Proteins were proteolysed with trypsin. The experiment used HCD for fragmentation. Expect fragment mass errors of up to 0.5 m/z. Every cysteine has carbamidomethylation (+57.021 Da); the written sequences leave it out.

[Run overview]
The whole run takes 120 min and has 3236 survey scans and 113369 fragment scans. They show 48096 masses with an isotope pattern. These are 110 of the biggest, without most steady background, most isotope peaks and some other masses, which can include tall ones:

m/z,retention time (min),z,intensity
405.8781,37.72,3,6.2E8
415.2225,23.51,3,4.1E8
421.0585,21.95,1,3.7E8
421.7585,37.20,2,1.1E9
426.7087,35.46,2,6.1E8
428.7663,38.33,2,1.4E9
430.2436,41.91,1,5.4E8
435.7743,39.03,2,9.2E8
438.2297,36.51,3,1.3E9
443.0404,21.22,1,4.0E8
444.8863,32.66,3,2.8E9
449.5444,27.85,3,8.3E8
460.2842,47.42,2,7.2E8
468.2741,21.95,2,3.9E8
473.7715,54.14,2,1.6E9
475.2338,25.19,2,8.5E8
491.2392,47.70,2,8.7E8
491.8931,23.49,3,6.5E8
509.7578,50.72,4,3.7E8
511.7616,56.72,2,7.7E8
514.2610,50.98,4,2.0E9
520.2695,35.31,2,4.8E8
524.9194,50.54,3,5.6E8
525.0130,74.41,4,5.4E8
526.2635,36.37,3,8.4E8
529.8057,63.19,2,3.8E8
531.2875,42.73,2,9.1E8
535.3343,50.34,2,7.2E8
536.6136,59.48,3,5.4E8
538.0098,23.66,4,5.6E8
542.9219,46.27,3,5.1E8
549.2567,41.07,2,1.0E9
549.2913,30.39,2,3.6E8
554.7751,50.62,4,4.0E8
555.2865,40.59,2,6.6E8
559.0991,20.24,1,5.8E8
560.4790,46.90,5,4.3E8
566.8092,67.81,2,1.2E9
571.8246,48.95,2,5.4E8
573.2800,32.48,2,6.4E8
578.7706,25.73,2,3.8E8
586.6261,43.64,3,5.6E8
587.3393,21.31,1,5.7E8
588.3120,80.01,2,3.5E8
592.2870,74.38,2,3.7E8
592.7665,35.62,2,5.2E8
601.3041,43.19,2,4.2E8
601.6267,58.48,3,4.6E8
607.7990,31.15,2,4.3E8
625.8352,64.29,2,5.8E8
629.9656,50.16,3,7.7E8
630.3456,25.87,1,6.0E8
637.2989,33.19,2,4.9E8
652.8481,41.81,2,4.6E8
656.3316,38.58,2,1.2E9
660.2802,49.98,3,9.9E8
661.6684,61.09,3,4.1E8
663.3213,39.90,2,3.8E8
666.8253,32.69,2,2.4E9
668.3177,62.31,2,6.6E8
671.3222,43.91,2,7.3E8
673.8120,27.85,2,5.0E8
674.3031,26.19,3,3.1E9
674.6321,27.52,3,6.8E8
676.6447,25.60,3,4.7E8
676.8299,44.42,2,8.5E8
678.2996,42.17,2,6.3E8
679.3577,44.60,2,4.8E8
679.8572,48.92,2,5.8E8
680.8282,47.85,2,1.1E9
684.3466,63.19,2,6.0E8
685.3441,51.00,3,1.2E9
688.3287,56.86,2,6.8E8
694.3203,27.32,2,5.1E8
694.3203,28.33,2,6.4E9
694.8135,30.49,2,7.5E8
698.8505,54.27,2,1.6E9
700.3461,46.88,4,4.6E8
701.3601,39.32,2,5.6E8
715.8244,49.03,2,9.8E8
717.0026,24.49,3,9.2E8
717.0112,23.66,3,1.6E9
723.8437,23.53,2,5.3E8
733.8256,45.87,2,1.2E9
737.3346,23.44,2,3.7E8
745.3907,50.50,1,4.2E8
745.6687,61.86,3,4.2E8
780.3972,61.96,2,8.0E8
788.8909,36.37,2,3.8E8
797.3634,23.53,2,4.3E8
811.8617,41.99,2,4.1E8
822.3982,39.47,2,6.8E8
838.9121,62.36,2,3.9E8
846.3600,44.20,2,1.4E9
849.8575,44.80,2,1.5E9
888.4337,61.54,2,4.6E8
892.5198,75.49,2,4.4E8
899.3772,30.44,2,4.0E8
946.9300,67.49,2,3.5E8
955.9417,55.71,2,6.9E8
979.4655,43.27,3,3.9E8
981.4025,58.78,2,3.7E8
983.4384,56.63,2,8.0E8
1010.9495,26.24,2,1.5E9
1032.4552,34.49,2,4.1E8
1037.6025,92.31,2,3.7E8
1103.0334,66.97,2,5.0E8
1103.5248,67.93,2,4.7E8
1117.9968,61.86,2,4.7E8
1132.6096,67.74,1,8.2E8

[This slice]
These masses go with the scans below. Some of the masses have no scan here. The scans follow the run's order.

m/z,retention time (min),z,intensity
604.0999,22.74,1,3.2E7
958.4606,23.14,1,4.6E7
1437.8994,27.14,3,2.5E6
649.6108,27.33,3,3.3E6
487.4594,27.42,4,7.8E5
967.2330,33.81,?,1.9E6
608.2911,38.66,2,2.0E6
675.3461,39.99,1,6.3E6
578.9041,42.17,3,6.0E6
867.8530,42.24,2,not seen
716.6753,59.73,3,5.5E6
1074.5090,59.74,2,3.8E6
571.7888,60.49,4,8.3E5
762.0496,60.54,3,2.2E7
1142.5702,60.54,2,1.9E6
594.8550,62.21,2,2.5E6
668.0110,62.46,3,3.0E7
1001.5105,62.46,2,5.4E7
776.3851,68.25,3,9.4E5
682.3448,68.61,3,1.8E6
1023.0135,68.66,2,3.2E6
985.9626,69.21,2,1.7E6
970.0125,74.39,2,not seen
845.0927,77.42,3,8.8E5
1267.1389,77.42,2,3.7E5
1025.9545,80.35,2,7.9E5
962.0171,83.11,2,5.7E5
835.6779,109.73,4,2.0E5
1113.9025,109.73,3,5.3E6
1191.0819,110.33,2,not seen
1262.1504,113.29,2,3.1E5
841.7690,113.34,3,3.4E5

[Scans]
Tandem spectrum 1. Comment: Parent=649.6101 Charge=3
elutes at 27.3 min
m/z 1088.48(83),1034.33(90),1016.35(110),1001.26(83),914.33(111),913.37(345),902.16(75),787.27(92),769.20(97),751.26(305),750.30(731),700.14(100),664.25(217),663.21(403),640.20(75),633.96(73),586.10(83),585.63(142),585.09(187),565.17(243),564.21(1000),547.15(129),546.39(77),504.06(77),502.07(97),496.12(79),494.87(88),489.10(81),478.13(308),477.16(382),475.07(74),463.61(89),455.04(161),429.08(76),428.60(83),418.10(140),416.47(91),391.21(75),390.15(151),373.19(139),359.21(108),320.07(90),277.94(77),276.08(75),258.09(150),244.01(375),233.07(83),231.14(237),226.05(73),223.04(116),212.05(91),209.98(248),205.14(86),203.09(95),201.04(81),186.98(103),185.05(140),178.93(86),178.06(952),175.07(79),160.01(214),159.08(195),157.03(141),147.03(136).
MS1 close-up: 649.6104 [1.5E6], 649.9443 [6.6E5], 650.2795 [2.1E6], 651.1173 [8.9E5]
Likeliest peptide: DDKHFGCSSYSVSSNEK (confidence 0.99)
Peak assignments:
| m/z | ion |
|---|---|
| 147.03 | y1 +K |
| 276.08 | y2 +E |
| 390.15 | y3 +N |
| 477.16 | y4 +S |
| 564.21 | y5 +S |
| 663.21 | y6 +V |
| 750.30 | y7 +S |
| 913.37 | y8 +Y |
| 231.14 | b2 +DD |
| 359.21 | b3 +K |
| 496.12 | b4 +H |
| 700.14 | b6 +FG |
| 1034.33 | b9 +CSS |
| 429.08 | b11+++ +YS |
| 258.09 | y2-H2O |
| 547.15 | y5-NH3 |
| 1016.35 | b9-H2O |
| 203.09 | a2 |
| 565.17 | y5 13C |
| 664.25 | y6 13C |
| 751.26 | y7 13C |
| 914.33 | y8 13C |

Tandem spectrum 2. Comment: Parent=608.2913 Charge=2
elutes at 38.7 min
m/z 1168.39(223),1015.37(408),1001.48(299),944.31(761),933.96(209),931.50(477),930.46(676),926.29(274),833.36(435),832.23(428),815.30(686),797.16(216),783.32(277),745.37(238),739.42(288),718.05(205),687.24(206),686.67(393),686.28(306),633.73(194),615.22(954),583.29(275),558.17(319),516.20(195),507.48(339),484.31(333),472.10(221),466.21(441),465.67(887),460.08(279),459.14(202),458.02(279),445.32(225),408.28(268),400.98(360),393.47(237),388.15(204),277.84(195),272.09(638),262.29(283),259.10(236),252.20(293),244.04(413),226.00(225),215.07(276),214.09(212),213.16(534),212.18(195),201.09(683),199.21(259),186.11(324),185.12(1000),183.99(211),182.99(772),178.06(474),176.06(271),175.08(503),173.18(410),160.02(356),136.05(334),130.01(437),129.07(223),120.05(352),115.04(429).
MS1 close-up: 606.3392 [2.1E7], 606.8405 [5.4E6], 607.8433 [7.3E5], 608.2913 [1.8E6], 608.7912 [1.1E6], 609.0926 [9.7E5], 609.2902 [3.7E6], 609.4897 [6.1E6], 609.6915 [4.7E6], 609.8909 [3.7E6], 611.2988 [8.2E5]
Likeliest peptide: (ac)-SAAEEAGVFHR (confidence 0.99)
Peak assignments:
| m/z | ion |
|---|---|
| 175.08 | y1 +R |
| 459.14 | y3 +FH |
| 558.17 | y4 +V |
| 615.22 | y5 +G |
| 686.28 | y6 +A |
| 815.30 | y7 +E |
| 408.28 | y7++ |
| 944.31 | y8 +E |
| 1015.37 | y9 +A |
| 130.01 | b1 +(ac)-S |
| 201.09 | b2 +A |
| 272.09 | b3 +A |
| 400.98 | b4 +E |
| 926.29 | y8-H2O |
| 182.99 | b2-H2O |
| 244.04 | a3 |
| 120.05 | Imm-F |

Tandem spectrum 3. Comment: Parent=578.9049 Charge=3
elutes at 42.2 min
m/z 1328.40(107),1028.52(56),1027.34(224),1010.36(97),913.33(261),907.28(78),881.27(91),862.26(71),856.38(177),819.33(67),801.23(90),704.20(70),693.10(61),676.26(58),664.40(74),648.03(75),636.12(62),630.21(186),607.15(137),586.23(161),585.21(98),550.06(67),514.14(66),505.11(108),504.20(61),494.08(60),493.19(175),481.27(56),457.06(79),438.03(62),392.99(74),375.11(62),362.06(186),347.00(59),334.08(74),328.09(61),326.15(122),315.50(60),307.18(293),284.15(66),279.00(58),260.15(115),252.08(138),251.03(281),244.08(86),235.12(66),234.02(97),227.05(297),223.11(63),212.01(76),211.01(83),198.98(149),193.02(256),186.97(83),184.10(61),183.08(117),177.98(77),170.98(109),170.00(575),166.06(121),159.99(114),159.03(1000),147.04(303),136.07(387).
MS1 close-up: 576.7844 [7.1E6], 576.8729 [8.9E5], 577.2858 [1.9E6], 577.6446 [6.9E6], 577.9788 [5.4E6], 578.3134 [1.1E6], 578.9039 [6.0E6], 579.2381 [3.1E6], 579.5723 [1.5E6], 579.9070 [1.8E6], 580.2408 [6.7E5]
Likeliest peptide: WGYDGENGPEHWCK (confidence 0.99)
Peak assignments:
| m/z | ion |
|---|---|
| 147.04 | y1 +K |
| 307.18 | y2 +C |
| 493.19 | y3 +W |
| 630.21 | y4 +H |
| 315.50 | y4++ |
| 856.38 | y6 +PE |
| 913.33 | y7 +G |
| 457.06 | y7++ |
| 1027.34 | y8 +N |
| 514.14 | y8++ |
| 607.15 | y10++ +GE |
| 1328.40 | y11 +D |
| 244.08 | b2 +WG |
| 1010.36 | y8-NH3 |
| 227.05 | b2-NH3 |
| 504.20 | b4-H2O |
| 862.26 | b8-NH3 |
| 505.11 | b4-NH3 or y8-H2O++ |
| 136.07 | Imm-Y |
| 159.03 | Imm-W |
| 494.08 | y3 13C |
| 1028.52 | y8 13C |

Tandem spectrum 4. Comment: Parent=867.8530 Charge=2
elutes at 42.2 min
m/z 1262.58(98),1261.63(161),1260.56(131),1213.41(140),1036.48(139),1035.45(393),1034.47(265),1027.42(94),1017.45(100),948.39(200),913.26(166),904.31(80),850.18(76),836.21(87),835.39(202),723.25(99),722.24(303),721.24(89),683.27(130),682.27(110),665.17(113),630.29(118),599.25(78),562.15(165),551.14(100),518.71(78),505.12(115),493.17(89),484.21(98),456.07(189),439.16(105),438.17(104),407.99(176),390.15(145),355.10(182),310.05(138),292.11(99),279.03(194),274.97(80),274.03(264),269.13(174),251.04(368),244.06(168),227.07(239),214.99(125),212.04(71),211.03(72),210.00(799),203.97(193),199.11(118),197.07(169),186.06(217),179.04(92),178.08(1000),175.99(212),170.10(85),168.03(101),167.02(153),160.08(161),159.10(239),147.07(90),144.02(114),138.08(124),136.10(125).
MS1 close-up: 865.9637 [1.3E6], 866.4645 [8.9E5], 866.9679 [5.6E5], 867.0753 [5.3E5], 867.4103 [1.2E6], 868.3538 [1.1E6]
The same neutral mass as scan 3, at another charge and at about the same time. Shared peaks include that scan's b2, y1, y3, y4, y7 and y8.
Likeliest peptide: WGYDGENGPEHWCK (confidence 0.90)
Peak assignments:
| m/z | ion |
|---|---|
| 147.07 | y1 +K |
| 493.17 | y3 +WC |
| 630.29 | y4 +H |
| 913.26 | y7 +GPE |
| 1027.42 | y8 +N |
| 1213.41 | y10 +GE |
| 244.06 | b2 +WG |
| 551.14 | a5 |
| 136.10 | Imm-Y |

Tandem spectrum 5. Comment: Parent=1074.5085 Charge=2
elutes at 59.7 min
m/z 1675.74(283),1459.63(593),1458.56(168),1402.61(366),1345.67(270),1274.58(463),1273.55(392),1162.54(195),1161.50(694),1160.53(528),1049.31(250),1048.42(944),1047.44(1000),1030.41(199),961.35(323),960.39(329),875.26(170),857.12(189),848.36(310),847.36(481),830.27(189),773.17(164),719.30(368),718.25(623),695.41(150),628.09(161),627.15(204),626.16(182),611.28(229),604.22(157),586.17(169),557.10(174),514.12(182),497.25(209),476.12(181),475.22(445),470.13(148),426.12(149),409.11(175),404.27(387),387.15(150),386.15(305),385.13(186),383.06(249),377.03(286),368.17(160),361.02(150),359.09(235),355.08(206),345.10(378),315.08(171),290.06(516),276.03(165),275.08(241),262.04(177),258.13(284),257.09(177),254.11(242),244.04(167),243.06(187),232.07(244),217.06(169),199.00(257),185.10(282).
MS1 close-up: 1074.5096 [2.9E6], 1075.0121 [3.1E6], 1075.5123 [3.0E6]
Likeliest peptide: LACESEGGALLSLENEAEQK (confidence 0.99)
Peak assignments:
| m/z | ion |
|---|---|
| 275.08 | y2 +QK |
| 404.27 | y3 +E |
| 475.22 | y4 +A |
| 604.22 | y5 +E |
| 718.25 | y6 +N |
| 847.36 | y7 +E |
| 960.39 | y8 +L |
| 1047.44 | y9 +S |
| 1160.53 | y10 +L |
| 1273.55 | y11 +L |
| 1458.56 | y14 +GGA |
| 185.10 | b2 +LA |
| 345.10 | b3 +C |
| 875.26 | b9 |
| 257.09 | y2-H2O |
| 258.13 | y2-NH3 |
| 386.15 | y3-H2O |
| 586.17 | y5-H2O |
| 830.27 | y7-NH3 |
| 1030.41 | y9-NH3 |
| 476.12 | y4 13C |
| 719.30 | y6 13C |
| 848.36 | y7 13C |

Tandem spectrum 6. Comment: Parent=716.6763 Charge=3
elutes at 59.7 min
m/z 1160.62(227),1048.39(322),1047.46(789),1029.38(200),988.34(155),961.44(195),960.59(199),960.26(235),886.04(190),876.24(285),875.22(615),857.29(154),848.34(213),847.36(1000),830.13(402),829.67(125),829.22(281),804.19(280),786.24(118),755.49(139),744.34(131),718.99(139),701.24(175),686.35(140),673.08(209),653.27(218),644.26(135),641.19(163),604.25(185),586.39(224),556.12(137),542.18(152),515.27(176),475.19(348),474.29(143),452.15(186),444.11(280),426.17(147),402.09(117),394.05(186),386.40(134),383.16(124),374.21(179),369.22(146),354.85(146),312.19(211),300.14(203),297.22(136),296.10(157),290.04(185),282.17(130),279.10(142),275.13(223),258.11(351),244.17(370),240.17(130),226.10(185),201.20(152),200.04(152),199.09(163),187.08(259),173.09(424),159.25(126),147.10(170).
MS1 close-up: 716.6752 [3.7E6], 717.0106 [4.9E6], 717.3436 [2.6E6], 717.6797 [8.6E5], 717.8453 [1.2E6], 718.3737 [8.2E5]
Same neutral mass as scan 5, in a different charge state and at about the same time. The peaks in common include that scan's b9, y2, y4, y5, y7, y8, y9 and y10.
Likeliest peptide: LACESEGGALLSLENEAEQK (confidence 0.99)
Peak assignments:
| m/z | ion |
|---|---|
| 147.10 | y1 +K |
| 275.13 | y2 +Q |
| 475.19 | y4 +AE |
| 604.25 | y5 +E |
| 847.36 | y7 +EN |
| 960.26 | y8 +L |
| 1047.46 | y9 +S |
| 1160.62 | y10 +L |
| 673.08 | y12++ +AL |
| 173.09 | b3++ +LAC |
| 474.29 | b4 +E |
| 804.19 | b8 |
| 875.22 | b9 +A |
| 988.34 | b10 +L |
| 258.11 | y2-NH3 |
| 1029.38 | y9-H2O |
| 786.24 | b8-H2O |
| 857.29 | b9-H2O |
| 701.24 | y13++ or y6-NH3 |
| 848.34 | y7 13C |
| 876.24 | b9 13C |
| 1048.39 | y9 13C |

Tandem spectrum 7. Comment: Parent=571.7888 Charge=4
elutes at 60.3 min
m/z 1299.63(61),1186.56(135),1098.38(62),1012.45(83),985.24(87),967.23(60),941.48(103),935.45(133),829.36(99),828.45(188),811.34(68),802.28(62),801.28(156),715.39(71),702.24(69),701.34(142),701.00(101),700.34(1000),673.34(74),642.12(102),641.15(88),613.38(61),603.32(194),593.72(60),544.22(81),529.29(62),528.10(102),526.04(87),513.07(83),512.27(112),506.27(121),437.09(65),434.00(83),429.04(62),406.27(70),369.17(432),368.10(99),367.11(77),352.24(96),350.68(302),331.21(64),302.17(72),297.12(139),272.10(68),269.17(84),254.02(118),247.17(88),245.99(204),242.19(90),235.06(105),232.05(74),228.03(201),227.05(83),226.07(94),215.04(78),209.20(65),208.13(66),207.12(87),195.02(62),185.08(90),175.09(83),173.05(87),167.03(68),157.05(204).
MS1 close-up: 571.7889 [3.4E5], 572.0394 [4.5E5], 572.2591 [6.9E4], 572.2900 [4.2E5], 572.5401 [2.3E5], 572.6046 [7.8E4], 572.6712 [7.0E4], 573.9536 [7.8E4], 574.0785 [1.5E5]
Likeliest peptide: AGPAACLCPSLSSALQPPHPPR (confidence 0.99)
Peak assignments:
| m/z | ion |
|---|---|
| 175.09 | y1 +R |
| 272.10 | y2 +P |
| 369.17 | y3 +P |
| 506.27 | y4 +H |
| 603.32 | y5 +P |
| 302.17 | y5++ |
| 700.34 | y6 +P |
| 350.68 | y6++ |
| 828.45 | y7 +Q |
| 941.48 | y8 +L |
| 1012.45 | y9 +A |
| 1186.56 | y11 +SS |
| 1299.63 | y12 +L |
| 434.00 | y12+++ |
| 226.07 | b3 +AGP |
| 297.12 | b4 +A |
| 368.10 | b5 +A |
| 528.10 | b6 +C |
| 801.28 | b8 +LC |
| 1098.38 | b11 +PSL |
| 157.05 | y1-H2O |
| 352.24 | y3-NH3 |
| 811.34 | y7-NH3 |
| 185.08 | y3++ or b5++ |
| 254.02 | y2-H2O or y4++ |
| 802.28 | b8 13C |
| 829.36 | y7 13C |

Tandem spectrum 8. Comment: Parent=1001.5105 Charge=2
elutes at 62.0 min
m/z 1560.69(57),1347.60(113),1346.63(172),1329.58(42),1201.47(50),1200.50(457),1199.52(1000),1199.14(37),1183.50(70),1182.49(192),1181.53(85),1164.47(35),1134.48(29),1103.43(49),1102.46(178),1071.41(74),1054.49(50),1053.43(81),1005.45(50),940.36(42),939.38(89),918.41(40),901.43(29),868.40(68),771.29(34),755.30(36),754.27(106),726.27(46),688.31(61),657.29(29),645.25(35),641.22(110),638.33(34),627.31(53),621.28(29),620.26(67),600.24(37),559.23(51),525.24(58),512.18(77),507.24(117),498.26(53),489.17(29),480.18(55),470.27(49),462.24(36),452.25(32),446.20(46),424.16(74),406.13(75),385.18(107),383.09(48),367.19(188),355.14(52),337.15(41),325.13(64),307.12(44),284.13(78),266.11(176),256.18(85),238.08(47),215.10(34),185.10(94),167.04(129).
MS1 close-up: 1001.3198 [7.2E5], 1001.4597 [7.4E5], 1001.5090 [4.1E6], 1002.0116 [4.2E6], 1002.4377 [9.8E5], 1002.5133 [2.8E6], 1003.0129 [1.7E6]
Likeliest peptide: SAPSVTLFPPSTEELNANK (confidence 0.98)
Peak assignments:
| m/z | ion |
|---|---|
| 446.20 | y4 |
| 559.23 | y5 +L |
| 688.31 | y6 +E |
| 918.41 | y8 +TE |
| 1005.45 | y9 +S |
| 1102.46 | y10 +P |
| 1199.52 | y11 +P |
| 600.24 | y11++ |
| 1346.63 | y12 +F |
| 1560.69 | y14 +TL |
| 256.18 | b3 +SAP |
| 901.43 | y8-NH3 |
| 1181.53 | y11-H2O |
| 1182.49 | y11-NH3 |
| 1329.58 | y12-NH3 |
| 238.08 | b3-H2O |
| 325.13 | b4-H2O |
| 424.16 | b5-H2O |
| 525.24 | b6-H2O |
| 638.33 | b7-H2O |
| 1103.43 | y10 13C |
| 1183.50 | y11-NH3 13C |
| 1200.50 | y11 13C |
| 1347.60 | y12 13C |

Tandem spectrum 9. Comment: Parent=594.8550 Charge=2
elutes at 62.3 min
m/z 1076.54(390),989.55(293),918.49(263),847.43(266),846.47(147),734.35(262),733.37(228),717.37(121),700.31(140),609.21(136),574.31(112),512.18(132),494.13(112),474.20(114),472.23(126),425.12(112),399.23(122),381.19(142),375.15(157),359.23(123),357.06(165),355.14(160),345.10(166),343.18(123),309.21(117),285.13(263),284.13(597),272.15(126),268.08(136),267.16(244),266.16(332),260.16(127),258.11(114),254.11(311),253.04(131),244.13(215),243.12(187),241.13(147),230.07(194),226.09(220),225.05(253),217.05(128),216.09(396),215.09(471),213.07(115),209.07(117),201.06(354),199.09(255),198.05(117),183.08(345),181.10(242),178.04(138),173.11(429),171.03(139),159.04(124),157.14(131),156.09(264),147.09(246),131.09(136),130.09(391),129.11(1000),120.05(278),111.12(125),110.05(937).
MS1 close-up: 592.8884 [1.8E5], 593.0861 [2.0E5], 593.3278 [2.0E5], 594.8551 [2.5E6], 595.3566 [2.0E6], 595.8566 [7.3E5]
Likeliest peptide: ISAALCTLVLK (confidence 0.99)
Peak assignments:
| m/z | ion |
|---|---|
| 147.09 | y1 +K |
| 260.16 | y2 +L |
| 359.23 | y3 +V |
| 472.23 | y4 +L |
| 733.37 | y6 +CT |
| 846.47 | y7 +L |
| 201.06 | b2 +IS |
| 272.15 | b3 +A |
| 343.18 | b4 +A |
| 717.37 | b7 +LCT |
| 129.11 | y1-H2O |
| 243.12 | y2-NH3 |
| 183.08 | b2-H2O |
| 254.11 | b3-H2O |
| 173.11 | a2 |
| 244.13 | a3 |

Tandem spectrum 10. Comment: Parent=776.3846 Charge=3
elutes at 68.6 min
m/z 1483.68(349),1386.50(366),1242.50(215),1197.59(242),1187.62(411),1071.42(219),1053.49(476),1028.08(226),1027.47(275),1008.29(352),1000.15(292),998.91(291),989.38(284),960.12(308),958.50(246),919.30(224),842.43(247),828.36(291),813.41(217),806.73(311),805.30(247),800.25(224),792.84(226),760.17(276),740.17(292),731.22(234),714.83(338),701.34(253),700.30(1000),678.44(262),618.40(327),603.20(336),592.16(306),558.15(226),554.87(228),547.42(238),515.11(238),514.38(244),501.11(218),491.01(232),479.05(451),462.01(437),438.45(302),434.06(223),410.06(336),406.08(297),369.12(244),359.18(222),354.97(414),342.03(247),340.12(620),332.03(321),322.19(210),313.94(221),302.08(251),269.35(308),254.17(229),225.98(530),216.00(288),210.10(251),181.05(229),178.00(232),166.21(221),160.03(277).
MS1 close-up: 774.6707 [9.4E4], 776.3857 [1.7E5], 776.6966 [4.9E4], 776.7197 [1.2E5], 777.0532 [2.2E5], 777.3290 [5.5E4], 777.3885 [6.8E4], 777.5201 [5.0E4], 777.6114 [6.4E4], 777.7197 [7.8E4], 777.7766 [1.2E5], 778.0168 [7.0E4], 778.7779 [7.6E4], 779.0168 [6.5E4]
Likeliest peptide: (carb)-AGPAACLCPSLSSALQPPHPPR (confidence 0.35)
Peak assignments:
| m/z | ion |
|---|---|
| 369.12 | y3 +PPR |
| 603.20 | y5 +PH |
| 302.08 | y5++ |
| 700.30 | y6 +P |
| 828.36 | y7 +Q |
| 434.06 | y12+++ |
| 1483.68 | y14 +PS |
| 340.12 | b4 |
| 1386.50 | b14 |
| 813.41 | y15-H2O++ |
| 805.30 | b16-H2O++ |
| 701.34 | y6 13C |

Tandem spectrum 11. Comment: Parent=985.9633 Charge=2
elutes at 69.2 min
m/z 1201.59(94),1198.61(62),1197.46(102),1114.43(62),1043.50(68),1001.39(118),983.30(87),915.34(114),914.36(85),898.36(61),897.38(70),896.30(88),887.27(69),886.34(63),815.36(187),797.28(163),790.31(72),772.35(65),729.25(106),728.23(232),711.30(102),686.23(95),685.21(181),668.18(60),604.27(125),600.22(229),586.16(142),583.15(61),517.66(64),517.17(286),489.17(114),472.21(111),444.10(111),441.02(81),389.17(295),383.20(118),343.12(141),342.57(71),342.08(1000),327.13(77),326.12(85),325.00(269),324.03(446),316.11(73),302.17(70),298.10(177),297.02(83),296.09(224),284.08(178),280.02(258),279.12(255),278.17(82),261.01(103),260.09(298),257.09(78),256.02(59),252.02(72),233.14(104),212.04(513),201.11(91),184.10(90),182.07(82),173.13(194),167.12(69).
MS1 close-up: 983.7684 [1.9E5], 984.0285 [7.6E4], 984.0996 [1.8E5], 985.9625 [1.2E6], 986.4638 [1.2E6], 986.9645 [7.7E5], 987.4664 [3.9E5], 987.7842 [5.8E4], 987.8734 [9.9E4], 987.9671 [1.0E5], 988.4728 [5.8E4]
Likeliest peptide: DSLPNPYQQSVSLTVCY (confidence 0.90)
Peak assignments:
| m/z | ion |
|---|---|
| 182.07 | y1 +Y |
| 342.08 | y2 +C |
| 441.02 | y3 +V |
| 316.11 | b3 +DSL |
| 915.34 | b8 |
| 1043.50 | b9 +Q |
| 324.03 | y2-H2O |
| 298.10 | b3-H2O |

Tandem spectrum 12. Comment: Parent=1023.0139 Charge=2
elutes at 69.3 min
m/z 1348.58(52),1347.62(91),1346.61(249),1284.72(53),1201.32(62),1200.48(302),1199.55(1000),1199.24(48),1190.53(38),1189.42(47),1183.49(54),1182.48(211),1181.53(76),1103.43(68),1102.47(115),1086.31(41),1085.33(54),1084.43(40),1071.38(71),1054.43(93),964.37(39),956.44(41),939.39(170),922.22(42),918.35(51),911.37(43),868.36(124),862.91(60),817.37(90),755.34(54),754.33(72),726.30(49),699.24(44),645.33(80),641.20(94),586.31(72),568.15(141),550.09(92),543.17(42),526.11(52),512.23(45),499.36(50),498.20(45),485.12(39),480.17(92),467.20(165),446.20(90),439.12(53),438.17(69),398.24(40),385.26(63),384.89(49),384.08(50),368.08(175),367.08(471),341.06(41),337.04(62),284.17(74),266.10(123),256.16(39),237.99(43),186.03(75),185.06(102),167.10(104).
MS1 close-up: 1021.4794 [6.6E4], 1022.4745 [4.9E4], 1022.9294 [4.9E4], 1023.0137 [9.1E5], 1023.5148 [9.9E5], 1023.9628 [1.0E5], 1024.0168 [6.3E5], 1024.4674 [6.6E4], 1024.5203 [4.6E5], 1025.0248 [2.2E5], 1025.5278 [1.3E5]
Compared with scan 8, this peptide measures about 43.01 Da heavier. Shared peaks include scan 8's y4, y8, y10, y11 and y12.
Likeliest peptide: (carb)-SAPSVTLFPPSTEELNANK (confidence 0.85)
Peak assignments:
| m/z | ion |
|---|---|
| 446.20 | y4 |
| 817.37 | y7 +EEL |
| 918.35 | y8 +T |
| 1102.47 | y10 +PS |
| 1199.55 | y11 +P |
| 1346.61 | y12 +F |
| 485.12 | b5 |
| 586.31 | b6 +T |
| 699.24 | b7 +L |
| 1084.43 | y10-H2O |
| 1181.53 | y11-H2O |
| 1182.48 | y11-NH3 |
| 185.06 | b2-NH3 |
| 467.20 | b5-H2O |
| 568.15 | b6-H2O |
| 1103.43 | y10 13C |
| 1183.49 | y11-NH3 13C |
| 1200.48 | y11 13C |
| 1347.62 | y12 13C |

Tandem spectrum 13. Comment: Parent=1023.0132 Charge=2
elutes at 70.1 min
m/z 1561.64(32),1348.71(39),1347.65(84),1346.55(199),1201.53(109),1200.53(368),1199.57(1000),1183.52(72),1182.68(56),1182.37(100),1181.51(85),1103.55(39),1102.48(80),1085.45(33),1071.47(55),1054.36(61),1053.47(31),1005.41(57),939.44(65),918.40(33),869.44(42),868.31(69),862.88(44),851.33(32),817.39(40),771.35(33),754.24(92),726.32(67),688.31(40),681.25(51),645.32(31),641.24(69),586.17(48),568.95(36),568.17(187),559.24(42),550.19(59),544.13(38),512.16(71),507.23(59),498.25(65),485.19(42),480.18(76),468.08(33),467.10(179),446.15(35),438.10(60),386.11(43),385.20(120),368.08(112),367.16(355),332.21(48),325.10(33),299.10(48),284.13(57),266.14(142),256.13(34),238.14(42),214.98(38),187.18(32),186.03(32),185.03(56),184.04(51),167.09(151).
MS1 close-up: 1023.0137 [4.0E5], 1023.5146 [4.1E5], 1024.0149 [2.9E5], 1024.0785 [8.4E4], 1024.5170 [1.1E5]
Same precursor as scan 12. Recurring here: that scan's b5, b6, y4, y7, y8, y10, y11 and y12.
Likeliest peptide: (carb)-SAPSVTLFPPSTEELNANK (confidence 0.90)
Peak assignments:
| m/z | ion |
|---|---|
| 332.21 | y3 +ANK |
| 446.15 | y4 +N |
| 559.24 | y5 +L |
| 688.31 | y6 +E |
| 817.39 | y7 +E |
| 918.40 | y8 +T |
| 1005.41 | y9 +S |
| 1102.48 | y10 +P |
| 1199.57 | y11 +P |
| 1346.55 | y12 +F |
| 299.10 | b3 +(carb)-SAP |
| 485.19 | b5 +SV |
| 586.17 | b6 +T |
| 1085.45 | y10-NH3 |
| 1181.51 | y11-H2O |
| 1182.37 | y11-NH3 |
| 184.04 | b2-H2O |
| 467.10 | b5-H2O |
| 568.17 | b6-H2O |
| 681.25 | b7-H2O |
| 468.08 | b5-H2O 13C |
| 1103.55 | y10 13C |
| 1200.53 | y11 13C |
| 1347.65 | y12 13C |

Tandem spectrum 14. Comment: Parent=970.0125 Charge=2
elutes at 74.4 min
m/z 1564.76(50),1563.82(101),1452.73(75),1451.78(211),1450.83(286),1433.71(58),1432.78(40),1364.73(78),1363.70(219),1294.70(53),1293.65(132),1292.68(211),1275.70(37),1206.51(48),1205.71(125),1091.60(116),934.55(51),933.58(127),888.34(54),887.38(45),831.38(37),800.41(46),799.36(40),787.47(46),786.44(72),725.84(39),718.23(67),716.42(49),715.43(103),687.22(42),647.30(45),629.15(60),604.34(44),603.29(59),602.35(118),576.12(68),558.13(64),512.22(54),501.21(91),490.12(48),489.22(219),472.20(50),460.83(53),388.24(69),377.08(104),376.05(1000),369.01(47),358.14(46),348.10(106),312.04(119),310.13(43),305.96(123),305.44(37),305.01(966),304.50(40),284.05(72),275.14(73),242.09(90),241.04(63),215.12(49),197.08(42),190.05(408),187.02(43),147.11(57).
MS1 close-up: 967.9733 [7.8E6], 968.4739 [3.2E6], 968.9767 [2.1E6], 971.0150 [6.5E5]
Likeliest peptide: (ac)-M(ox)DALSASNGTFALTLLKK (confidence 0.75); alternatively MDELSASNGTFALTLLKK (confidence 0.25)
Another sequence also explains some of the peaks.
Peak assignments under the best match:
| m/z | ion |
|---|---|
| 147.11 | y1 +K |
| 275.14 | y2 +K |
| 388.24 | y3 +L |
| 501.21 | y4 +L |
| 602.35 | y5 +T |
| 715.43 | y6 +L |
| 786.44 | y7 +A |
| 933.58 | y8 +F |
| 1091.60 | y10 +GT |
| 1205.71 | y11 +N |
| 1292.68 | y12 +S |
| 1363.70 | y13 +A |
| 1450.83 | y14 +S |
| 725.84 | y14++ |
| 1563.82 | y15 +L |
| 190.05 | b1 +(ac)-M(ox) |
| 305.01 | b2 +D |
| 376.05 | b3 +A |
| 489.22 | b4 +L |
| 576.12 | b5 +S |
| 647.30 | b6 +A |
| 1275.70 | y12-NH3 |
| 1432.78 | y14-H2O |
| 1433.71 | y14-NH3 |
| 358.14 | b3-H2O |
| 558.13 | b5-H2O |
| 629.15 | b6-H2O |
| 831.38 | b8-NH3 |
| 887.38 | b9-H2O |
| 888.34 | b9-NH3 |
| 348.10 | a3 |
| 377.08 | b3 13C |
| 490.12 | b4 13C |
| 716.42 | y6 13C |
| 787.47 | y7 13C |
| 934.55 | y8 13C |
| 1293.65 | y12 13C |
| 1364.73 | y13 13C |
| 1451.78 | y14 13C |
| 1564.76 | y15 13C |

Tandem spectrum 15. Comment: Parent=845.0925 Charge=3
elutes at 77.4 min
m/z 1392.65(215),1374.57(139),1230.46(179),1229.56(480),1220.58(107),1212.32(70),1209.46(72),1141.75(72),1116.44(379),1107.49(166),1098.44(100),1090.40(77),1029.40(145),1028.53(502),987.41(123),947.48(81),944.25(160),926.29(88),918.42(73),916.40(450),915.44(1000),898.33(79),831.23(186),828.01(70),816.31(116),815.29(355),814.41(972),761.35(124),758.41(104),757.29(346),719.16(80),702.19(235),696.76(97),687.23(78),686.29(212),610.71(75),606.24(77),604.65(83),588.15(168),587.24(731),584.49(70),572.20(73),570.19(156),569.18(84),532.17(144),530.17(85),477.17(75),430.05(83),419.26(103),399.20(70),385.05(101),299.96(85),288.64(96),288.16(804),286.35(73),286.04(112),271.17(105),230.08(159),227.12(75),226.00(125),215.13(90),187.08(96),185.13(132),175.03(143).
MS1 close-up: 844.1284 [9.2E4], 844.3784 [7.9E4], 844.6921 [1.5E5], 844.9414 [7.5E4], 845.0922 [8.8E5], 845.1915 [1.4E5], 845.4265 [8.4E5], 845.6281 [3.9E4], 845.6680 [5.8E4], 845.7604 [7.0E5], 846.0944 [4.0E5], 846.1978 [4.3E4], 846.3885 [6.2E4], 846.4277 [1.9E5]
Likeliest peptide: ALTPQCGSGDELYIITGAVPSDLR (confidence 0.99)
Peak assignments:
| m/z | ion |
|---|---|
| 175.03 | y1 +R |
| 288.16 | y2 +L |
| 587.24 | y5 +PSD |
| 686.29 | y6 +V |
| 757.29 | y7 +A |
| 814.41 | y8 +G |
| 915.44 | y9 +T |
| 1028.53 | y10 +I |
| 1141.75 | y11 +I |
| 831.23 | y15++ |
| 185.13 | b2 +AL |
| 286.04 | b3 +T |
| 987.41 | b10 |
| 1116.44 | b11 +E |
| 1229.56 | b12 +L |
| 1392.65 | b13 +Y |
| 696.76 | b13++ |
| 271.17 | y2-NH3 |
| 569.18 | y5-H2O |
| 570.19 | y5-NH3 |
| 898.33 | y9-NH3 |
| 1098.44 | b11-H2O |
| 606.24 | b12-H2O++ |
| 1374.57 | b13-H2O |
| 588.15 | y5 13C |
| 687.23 | y6 13C |
| 758.41 | y7 13C |
| 916.40 | y9 13C |
| 1029.40 | y10 13C |
| 1230.46 | b12 13C |

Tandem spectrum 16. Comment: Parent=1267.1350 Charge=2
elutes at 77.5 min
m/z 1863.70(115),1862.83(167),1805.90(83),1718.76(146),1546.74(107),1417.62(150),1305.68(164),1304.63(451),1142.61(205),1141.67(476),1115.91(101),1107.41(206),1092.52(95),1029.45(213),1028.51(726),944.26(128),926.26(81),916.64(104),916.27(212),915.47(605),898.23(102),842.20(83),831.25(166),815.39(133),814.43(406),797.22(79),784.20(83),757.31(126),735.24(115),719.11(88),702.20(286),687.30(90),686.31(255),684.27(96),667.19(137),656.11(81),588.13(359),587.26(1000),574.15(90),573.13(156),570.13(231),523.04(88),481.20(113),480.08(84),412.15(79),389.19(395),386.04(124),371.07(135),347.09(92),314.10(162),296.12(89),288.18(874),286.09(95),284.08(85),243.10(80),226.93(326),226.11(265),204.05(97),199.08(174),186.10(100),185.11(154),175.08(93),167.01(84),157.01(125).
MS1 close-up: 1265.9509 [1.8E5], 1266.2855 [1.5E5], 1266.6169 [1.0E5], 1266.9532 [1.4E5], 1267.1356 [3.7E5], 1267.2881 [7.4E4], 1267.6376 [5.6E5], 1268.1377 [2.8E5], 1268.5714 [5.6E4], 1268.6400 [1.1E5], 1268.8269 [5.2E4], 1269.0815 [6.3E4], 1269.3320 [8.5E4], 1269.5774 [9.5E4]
Same neutral mass as scan 15, at another charge and at about the same time. The peaks in common include that scan's y2, y5, y6, y7, y8, y9, y10 and y11.
Likeliest peptide: ALTPQCGSGDELYIITGAVPSDLR (confidence 0.99)
Peak assignments:
| m/z | ion |
|---|---|
| 175.08 | y1 +R |
| 288.18 | y2 +L |
| 587.26 | y5 +PSD |
| 686.31 | y6 +V |
| 757.31 | y7 +A |
| 814.43 | y8 +G |
| 915.47 | y9 +T |
| 1028.51 | y10 +I |
| 1141.67 | y11 +I |
| 1304.63 | y12 +Y |
| 1546.74 | y14 +EL |
| 1718.76 | y16 +GD |
| 1805.90 | y17 +S |
| 1862.83 | y18 +G |
| 185.11 | b2 +AL |
| 286.09 | b3 +T |
| 167.01 | b2-H2O |
| 797.22 | b8-H2O |
| 157.01 | a2 or y1-H2O |
| 588.13 | y5 13C |
| 687.30 | y6 13C |
| 916.27 | y9 13C |
| 1029.45 | y10 13C |
| 1142.61 | y11 13C |
| 1305.68 | y12 13C |
| 1863.70 | y18 13C |

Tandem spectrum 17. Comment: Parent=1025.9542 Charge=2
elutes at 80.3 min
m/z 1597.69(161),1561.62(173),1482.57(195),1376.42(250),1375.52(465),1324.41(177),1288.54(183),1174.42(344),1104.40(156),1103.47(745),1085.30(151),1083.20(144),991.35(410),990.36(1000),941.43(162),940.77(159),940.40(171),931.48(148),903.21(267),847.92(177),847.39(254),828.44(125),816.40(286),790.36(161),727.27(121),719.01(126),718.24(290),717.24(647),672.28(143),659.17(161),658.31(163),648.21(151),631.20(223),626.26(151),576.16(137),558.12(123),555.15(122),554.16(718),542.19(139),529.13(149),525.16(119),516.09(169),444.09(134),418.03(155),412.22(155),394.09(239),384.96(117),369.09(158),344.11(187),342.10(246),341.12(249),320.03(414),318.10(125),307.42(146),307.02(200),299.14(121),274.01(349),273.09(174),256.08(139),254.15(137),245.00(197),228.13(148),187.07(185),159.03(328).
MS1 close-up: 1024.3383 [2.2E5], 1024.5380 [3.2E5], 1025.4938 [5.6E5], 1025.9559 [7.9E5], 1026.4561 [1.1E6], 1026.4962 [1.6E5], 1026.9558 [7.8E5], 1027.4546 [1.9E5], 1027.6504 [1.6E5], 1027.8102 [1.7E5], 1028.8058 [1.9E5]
Likeliest peptide: GLFGDWSNAISSVYCSCK (confidence 0.99)
Peak assignments:
| m/z | ion |
|---|---|
| 307.02 | y2 +CK |
| 394.09 | y3 +S |
| 554.16 | y4 +C |
| 717.24 | y5 +Y |
| 816.40 | y6 +V |
| 903.21 | y7 +S |
| 990.36 | y8 +S |
| 1103.47 | y9 +I |
| 1174.42 | y10 +A |
| 1288.54 | y11 +N |
| 1375.52 | y12 +S |
| 1561.62 | y13 +W |
| 940.77 | y16++ +FGD |
| 318.10 | b3 +GLF |
| 658.31 | b6-H2O |
| 648.21 | a6 |
| 159.03 | Imm-W |
| 555.15 | y4 13C |
| 718.24 | y5 13C |
| 991.35 | y8 13C |
| 1104.40 | y9 13C |
| 1376.42 | y12 13C |

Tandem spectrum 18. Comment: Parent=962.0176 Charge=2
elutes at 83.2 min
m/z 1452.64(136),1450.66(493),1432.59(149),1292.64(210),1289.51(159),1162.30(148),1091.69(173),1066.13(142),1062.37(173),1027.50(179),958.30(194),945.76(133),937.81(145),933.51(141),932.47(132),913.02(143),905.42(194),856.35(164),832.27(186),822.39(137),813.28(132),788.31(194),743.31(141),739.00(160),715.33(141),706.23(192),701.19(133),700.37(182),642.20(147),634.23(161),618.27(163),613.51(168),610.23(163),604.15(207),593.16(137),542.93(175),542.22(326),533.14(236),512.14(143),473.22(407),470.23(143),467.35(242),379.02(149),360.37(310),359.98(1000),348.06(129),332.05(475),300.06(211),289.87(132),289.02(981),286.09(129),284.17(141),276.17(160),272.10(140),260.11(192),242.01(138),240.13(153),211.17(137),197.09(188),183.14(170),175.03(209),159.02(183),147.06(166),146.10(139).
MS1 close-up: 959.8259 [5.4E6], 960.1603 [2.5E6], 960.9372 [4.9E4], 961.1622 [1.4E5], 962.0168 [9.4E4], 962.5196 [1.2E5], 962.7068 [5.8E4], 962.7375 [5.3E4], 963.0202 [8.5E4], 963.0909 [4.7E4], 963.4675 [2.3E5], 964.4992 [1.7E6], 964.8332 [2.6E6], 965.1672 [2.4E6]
Likeliest peptide: (ac)-MDALSASNGTFALTLLKK (confidence 0.90)
Peak assignments:
| m/z | ion |
|---|---|
| 147.06 | y1 +K |
| 715.33 | y6 |
| 933.51 | y8 +FA |
| 1091.69 | y10 +GT |
| 1292.64 | y12 +SN |
| 1450.66 | y14 +SA |
| 289.02 | b2 +(ac)-MD |
| 359.98 | b3 +A |
| 473.22 | b4 +L |
| 832.27 | b8 |
| 542.22 | b5-H2O |
| 700.37 | b7-H2O |
| 146.10 | a1 |
| 332.05 | a3 |

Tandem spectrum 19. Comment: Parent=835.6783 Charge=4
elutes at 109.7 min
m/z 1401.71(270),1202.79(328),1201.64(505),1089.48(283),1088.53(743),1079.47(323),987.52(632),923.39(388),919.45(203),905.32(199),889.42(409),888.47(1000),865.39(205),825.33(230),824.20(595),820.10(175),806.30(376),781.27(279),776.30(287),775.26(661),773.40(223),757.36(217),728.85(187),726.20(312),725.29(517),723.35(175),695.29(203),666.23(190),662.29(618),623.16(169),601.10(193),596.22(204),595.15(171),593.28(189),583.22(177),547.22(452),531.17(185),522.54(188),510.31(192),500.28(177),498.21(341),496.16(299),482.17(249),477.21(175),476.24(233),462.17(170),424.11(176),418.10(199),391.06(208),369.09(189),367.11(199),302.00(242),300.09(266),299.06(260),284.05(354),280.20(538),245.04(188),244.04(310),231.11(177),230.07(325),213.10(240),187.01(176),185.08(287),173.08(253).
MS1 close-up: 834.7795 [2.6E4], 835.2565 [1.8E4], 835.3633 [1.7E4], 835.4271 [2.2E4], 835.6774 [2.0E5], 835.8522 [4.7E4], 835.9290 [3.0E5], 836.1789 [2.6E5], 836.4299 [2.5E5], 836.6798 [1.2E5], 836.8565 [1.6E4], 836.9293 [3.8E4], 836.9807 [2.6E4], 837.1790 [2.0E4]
Likeliest peptide: AASPDPGEVVSSVCAADEPVTVLTVILDADLTK (confidence 0.90)
Peak assignments:
| m/z | ion |
|---|---|
| 476.24 | y4 |
| 547.22 | y5 +A |
| 662.29 | y6 +D |
| 775.26 | y7 +L |
| 888.47 | y8 +I |
| 987.52 | y9 +V |
| 1088.53 | y10 +T |
| 1201.64 | y11 +L |
| 230.07 | b3 +AAS |
| 596.22 | b7 |
| 725.29 | b8 +E |
| 824.20 | b9 +V |
| 923.39 | b10 +V |
| 757.36 | y7-H2O |
| 424.11 | b5-H2O |
| 806.30 | b9-H2O |
| 905.32 | b10-H2O |
| 1079.47 | b12-H2O |
| 1401.71 | y13 or y27++ |
| 726.20 | b8 13C |
| 776.30 | y7 13C |
| 825.33 | b9 13C |
| 889.42 | y8 13C |
| 1089.48 | y10 13C |
| 1202.79 | y11 13C |

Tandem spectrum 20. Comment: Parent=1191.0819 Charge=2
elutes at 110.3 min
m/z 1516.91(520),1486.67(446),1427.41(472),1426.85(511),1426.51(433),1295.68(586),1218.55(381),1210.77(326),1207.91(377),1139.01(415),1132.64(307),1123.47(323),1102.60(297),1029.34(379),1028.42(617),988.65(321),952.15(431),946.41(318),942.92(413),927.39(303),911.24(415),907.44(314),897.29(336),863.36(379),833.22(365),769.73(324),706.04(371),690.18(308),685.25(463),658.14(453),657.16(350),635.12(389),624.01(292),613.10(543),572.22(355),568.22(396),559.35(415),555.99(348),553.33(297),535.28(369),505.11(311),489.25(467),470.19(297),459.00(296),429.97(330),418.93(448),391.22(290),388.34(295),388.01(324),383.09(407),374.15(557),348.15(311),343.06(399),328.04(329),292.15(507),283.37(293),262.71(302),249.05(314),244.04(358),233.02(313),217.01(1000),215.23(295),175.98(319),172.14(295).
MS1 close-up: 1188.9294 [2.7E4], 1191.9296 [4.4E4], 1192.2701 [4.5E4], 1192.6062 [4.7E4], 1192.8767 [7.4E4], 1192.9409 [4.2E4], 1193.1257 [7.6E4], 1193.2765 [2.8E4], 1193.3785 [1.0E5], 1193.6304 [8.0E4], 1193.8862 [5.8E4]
Likeliest peptide: unassigned

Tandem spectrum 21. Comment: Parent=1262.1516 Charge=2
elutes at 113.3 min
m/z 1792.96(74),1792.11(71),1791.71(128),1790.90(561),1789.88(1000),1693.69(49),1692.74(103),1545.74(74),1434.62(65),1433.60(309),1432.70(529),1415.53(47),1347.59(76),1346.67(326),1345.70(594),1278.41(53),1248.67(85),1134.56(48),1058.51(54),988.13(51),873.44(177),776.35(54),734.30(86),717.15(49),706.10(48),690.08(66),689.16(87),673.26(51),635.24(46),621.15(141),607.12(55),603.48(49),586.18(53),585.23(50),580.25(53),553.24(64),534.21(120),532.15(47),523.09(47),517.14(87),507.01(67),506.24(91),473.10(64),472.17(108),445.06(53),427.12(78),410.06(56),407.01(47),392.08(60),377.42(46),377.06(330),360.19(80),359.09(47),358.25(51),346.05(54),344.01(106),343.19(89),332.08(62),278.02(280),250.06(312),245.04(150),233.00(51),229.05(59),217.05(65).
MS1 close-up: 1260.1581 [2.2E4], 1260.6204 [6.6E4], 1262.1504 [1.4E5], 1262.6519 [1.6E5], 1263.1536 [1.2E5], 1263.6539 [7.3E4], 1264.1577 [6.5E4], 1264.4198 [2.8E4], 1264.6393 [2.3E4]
Likeliest peptide: NYVEDIPFLSPNFNPLEVFIR (confidence 0.99)
Peak assignments:
| m/z | ion |
|---|---|
| 534.21 | y4 |
| 776.35 | y6 +LE |
| 873.44 | y7 +P |
| 1134.56 | y9 +FN |
| 1248.67 | y10 +N |
| 1345.70 | y11 +P |
| 673.26 | y11++ |
| 1432.70 | y12 +S |
| 1545.74 | y13 +L |
| 1692.74 | y14 +F |
| 1789.88 | y15 +P |
| 278.02 | b2 +NY |
| 377.06 | b3 +V |
| 506.24 | b4 +E |
| 621.15 | b5 +D |
| 734.30 | b6 +I |
| 517.14 | y4-NH3 |
| 360.19 | b3-NH3 |
| 717.15 | b6-NH3 |
| 250.06 | a2 |
| 1346.67 | y11 13C |
| 1433.60 | y12 13C |
| 1693.69 | y14 13C |
| 1790.90 | y15 13C |

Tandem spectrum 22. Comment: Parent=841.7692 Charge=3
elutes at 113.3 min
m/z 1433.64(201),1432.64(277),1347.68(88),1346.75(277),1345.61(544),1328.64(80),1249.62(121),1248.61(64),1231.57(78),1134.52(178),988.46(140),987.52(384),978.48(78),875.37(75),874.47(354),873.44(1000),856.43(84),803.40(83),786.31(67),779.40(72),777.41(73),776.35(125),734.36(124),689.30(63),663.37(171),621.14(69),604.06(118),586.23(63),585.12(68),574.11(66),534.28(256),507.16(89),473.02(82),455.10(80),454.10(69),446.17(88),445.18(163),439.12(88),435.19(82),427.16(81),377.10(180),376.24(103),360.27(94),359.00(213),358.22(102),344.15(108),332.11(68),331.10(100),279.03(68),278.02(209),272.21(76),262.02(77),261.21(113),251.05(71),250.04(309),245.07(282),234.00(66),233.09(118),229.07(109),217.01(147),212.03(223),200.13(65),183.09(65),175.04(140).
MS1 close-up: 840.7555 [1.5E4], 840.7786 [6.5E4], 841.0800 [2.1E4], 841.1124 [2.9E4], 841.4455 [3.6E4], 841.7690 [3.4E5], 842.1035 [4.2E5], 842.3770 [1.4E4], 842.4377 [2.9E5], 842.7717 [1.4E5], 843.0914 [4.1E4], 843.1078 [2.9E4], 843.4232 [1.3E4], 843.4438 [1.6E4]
Same neutral mass as scan 21, at another charge and at about the same time. Shared peaks include that scan's b6, y4, y6, y7, y9, y10, y11 and y12.
Likeliest peptide: NYVEDIPFLSPNFNPLEVFIR (confidence 0.99)
Peak assignments:
| m/z | ion |
|---|---|
| 175.04 | y1 +R |
| 435.19 | y3 +FI |
| 534.28 | y4 +V |
| 663.37 | y5 +E |
| 776.35 | y6 +L |
| 873.44 | y7 +P |
| 987.52 | y8 +N |
| 1134.52 | y9 +F |
| 1248.61 | y10 +N |
| 1345.61 | y11 +P |
| 1432.64 | y12 +S |
| 278.02 | b2 +NY |
| 377.10 | b3 +V |
| 621.14 | b5 +ED |
| 734.36 | b6 +I |
| 978.48 | b8 +PF |
| 856.43 | y7-NH3 |
| 1231.57 | y10-NH3 |
| 1328.64 | y11-NH3 |
| 359.00 | b3-H2O |
| 604.06 | b5-NH3 |
| 250.04 | a2 |
| 777.41 | y6 13C |
| 988.46 | y8 13C |
| 1346.75 | y11 13C |
| 1433.64 | y12 13C |

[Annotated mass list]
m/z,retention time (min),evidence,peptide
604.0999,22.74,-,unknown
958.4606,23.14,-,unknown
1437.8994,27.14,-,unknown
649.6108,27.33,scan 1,DDKHFGCSSYSVSSNEK
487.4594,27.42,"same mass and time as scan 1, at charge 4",DDKHFGCSSYSVSSNEK
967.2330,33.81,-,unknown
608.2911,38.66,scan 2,(ac)-SAAEEAGVFHR
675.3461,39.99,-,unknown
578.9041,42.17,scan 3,WGYDGENGPEHWCK
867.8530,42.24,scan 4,WGYDGENGPEHWCK
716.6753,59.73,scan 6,LACESEGGALLSLENEAEQK
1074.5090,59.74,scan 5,LACESEGGALLSLENEAEQK
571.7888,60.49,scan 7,AGPAACLCPSLSSALQPPHPPR
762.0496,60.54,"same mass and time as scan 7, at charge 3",AGPAACLCPSLSSALQPPHPPR
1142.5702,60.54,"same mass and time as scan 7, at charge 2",AGPAACLCPSLSSALQPPHPPR
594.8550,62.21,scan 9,ISAALCTLVLK
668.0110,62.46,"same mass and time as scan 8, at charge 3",SAPSVTLFPPSTEELNANK
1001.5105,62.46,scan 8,SAPSVTLFPPSTEELNANK
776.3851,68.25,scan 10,(carb)-AGPAACLCPSLSSALQPPHPPR (only a guess)
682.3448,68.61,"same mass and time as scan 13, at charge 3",(carb)-SAPSVTLFPPSTEELNANK
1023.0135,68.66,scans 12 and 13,(carb)-SAPSVTLFPPSTEELNANK
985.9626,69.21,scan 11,DSLPNPYQQSVSLTVCY
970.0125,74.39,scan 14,(ac)-M(ox)DALSASNGTFALTLLKK (uncertain)
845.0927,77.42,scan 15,ALTPQCGSGDELYIITGAVPSDLR
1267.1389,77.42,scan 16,ALTPQCGSGDELYIITGAVPSDLR
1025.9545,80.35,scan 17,GLFGDWSNAISSVYCSCK
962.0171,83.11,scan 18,(ac)-MDALSASNGTFALTLLKK
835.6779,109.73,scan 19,AASPDPGEVVSSVCAADEPVTVLTVILDADLTK
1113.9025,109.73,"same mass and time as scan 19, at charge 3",AASPDPGEVVSSVCAADEPVTVLTVILDADLTK
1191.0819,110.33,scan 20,unknown
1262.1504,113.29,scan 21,NYVEDIPFLSPNFNPLEVFIR
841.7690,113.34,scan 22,NYVEDIPFLSPNFNPLEVFIR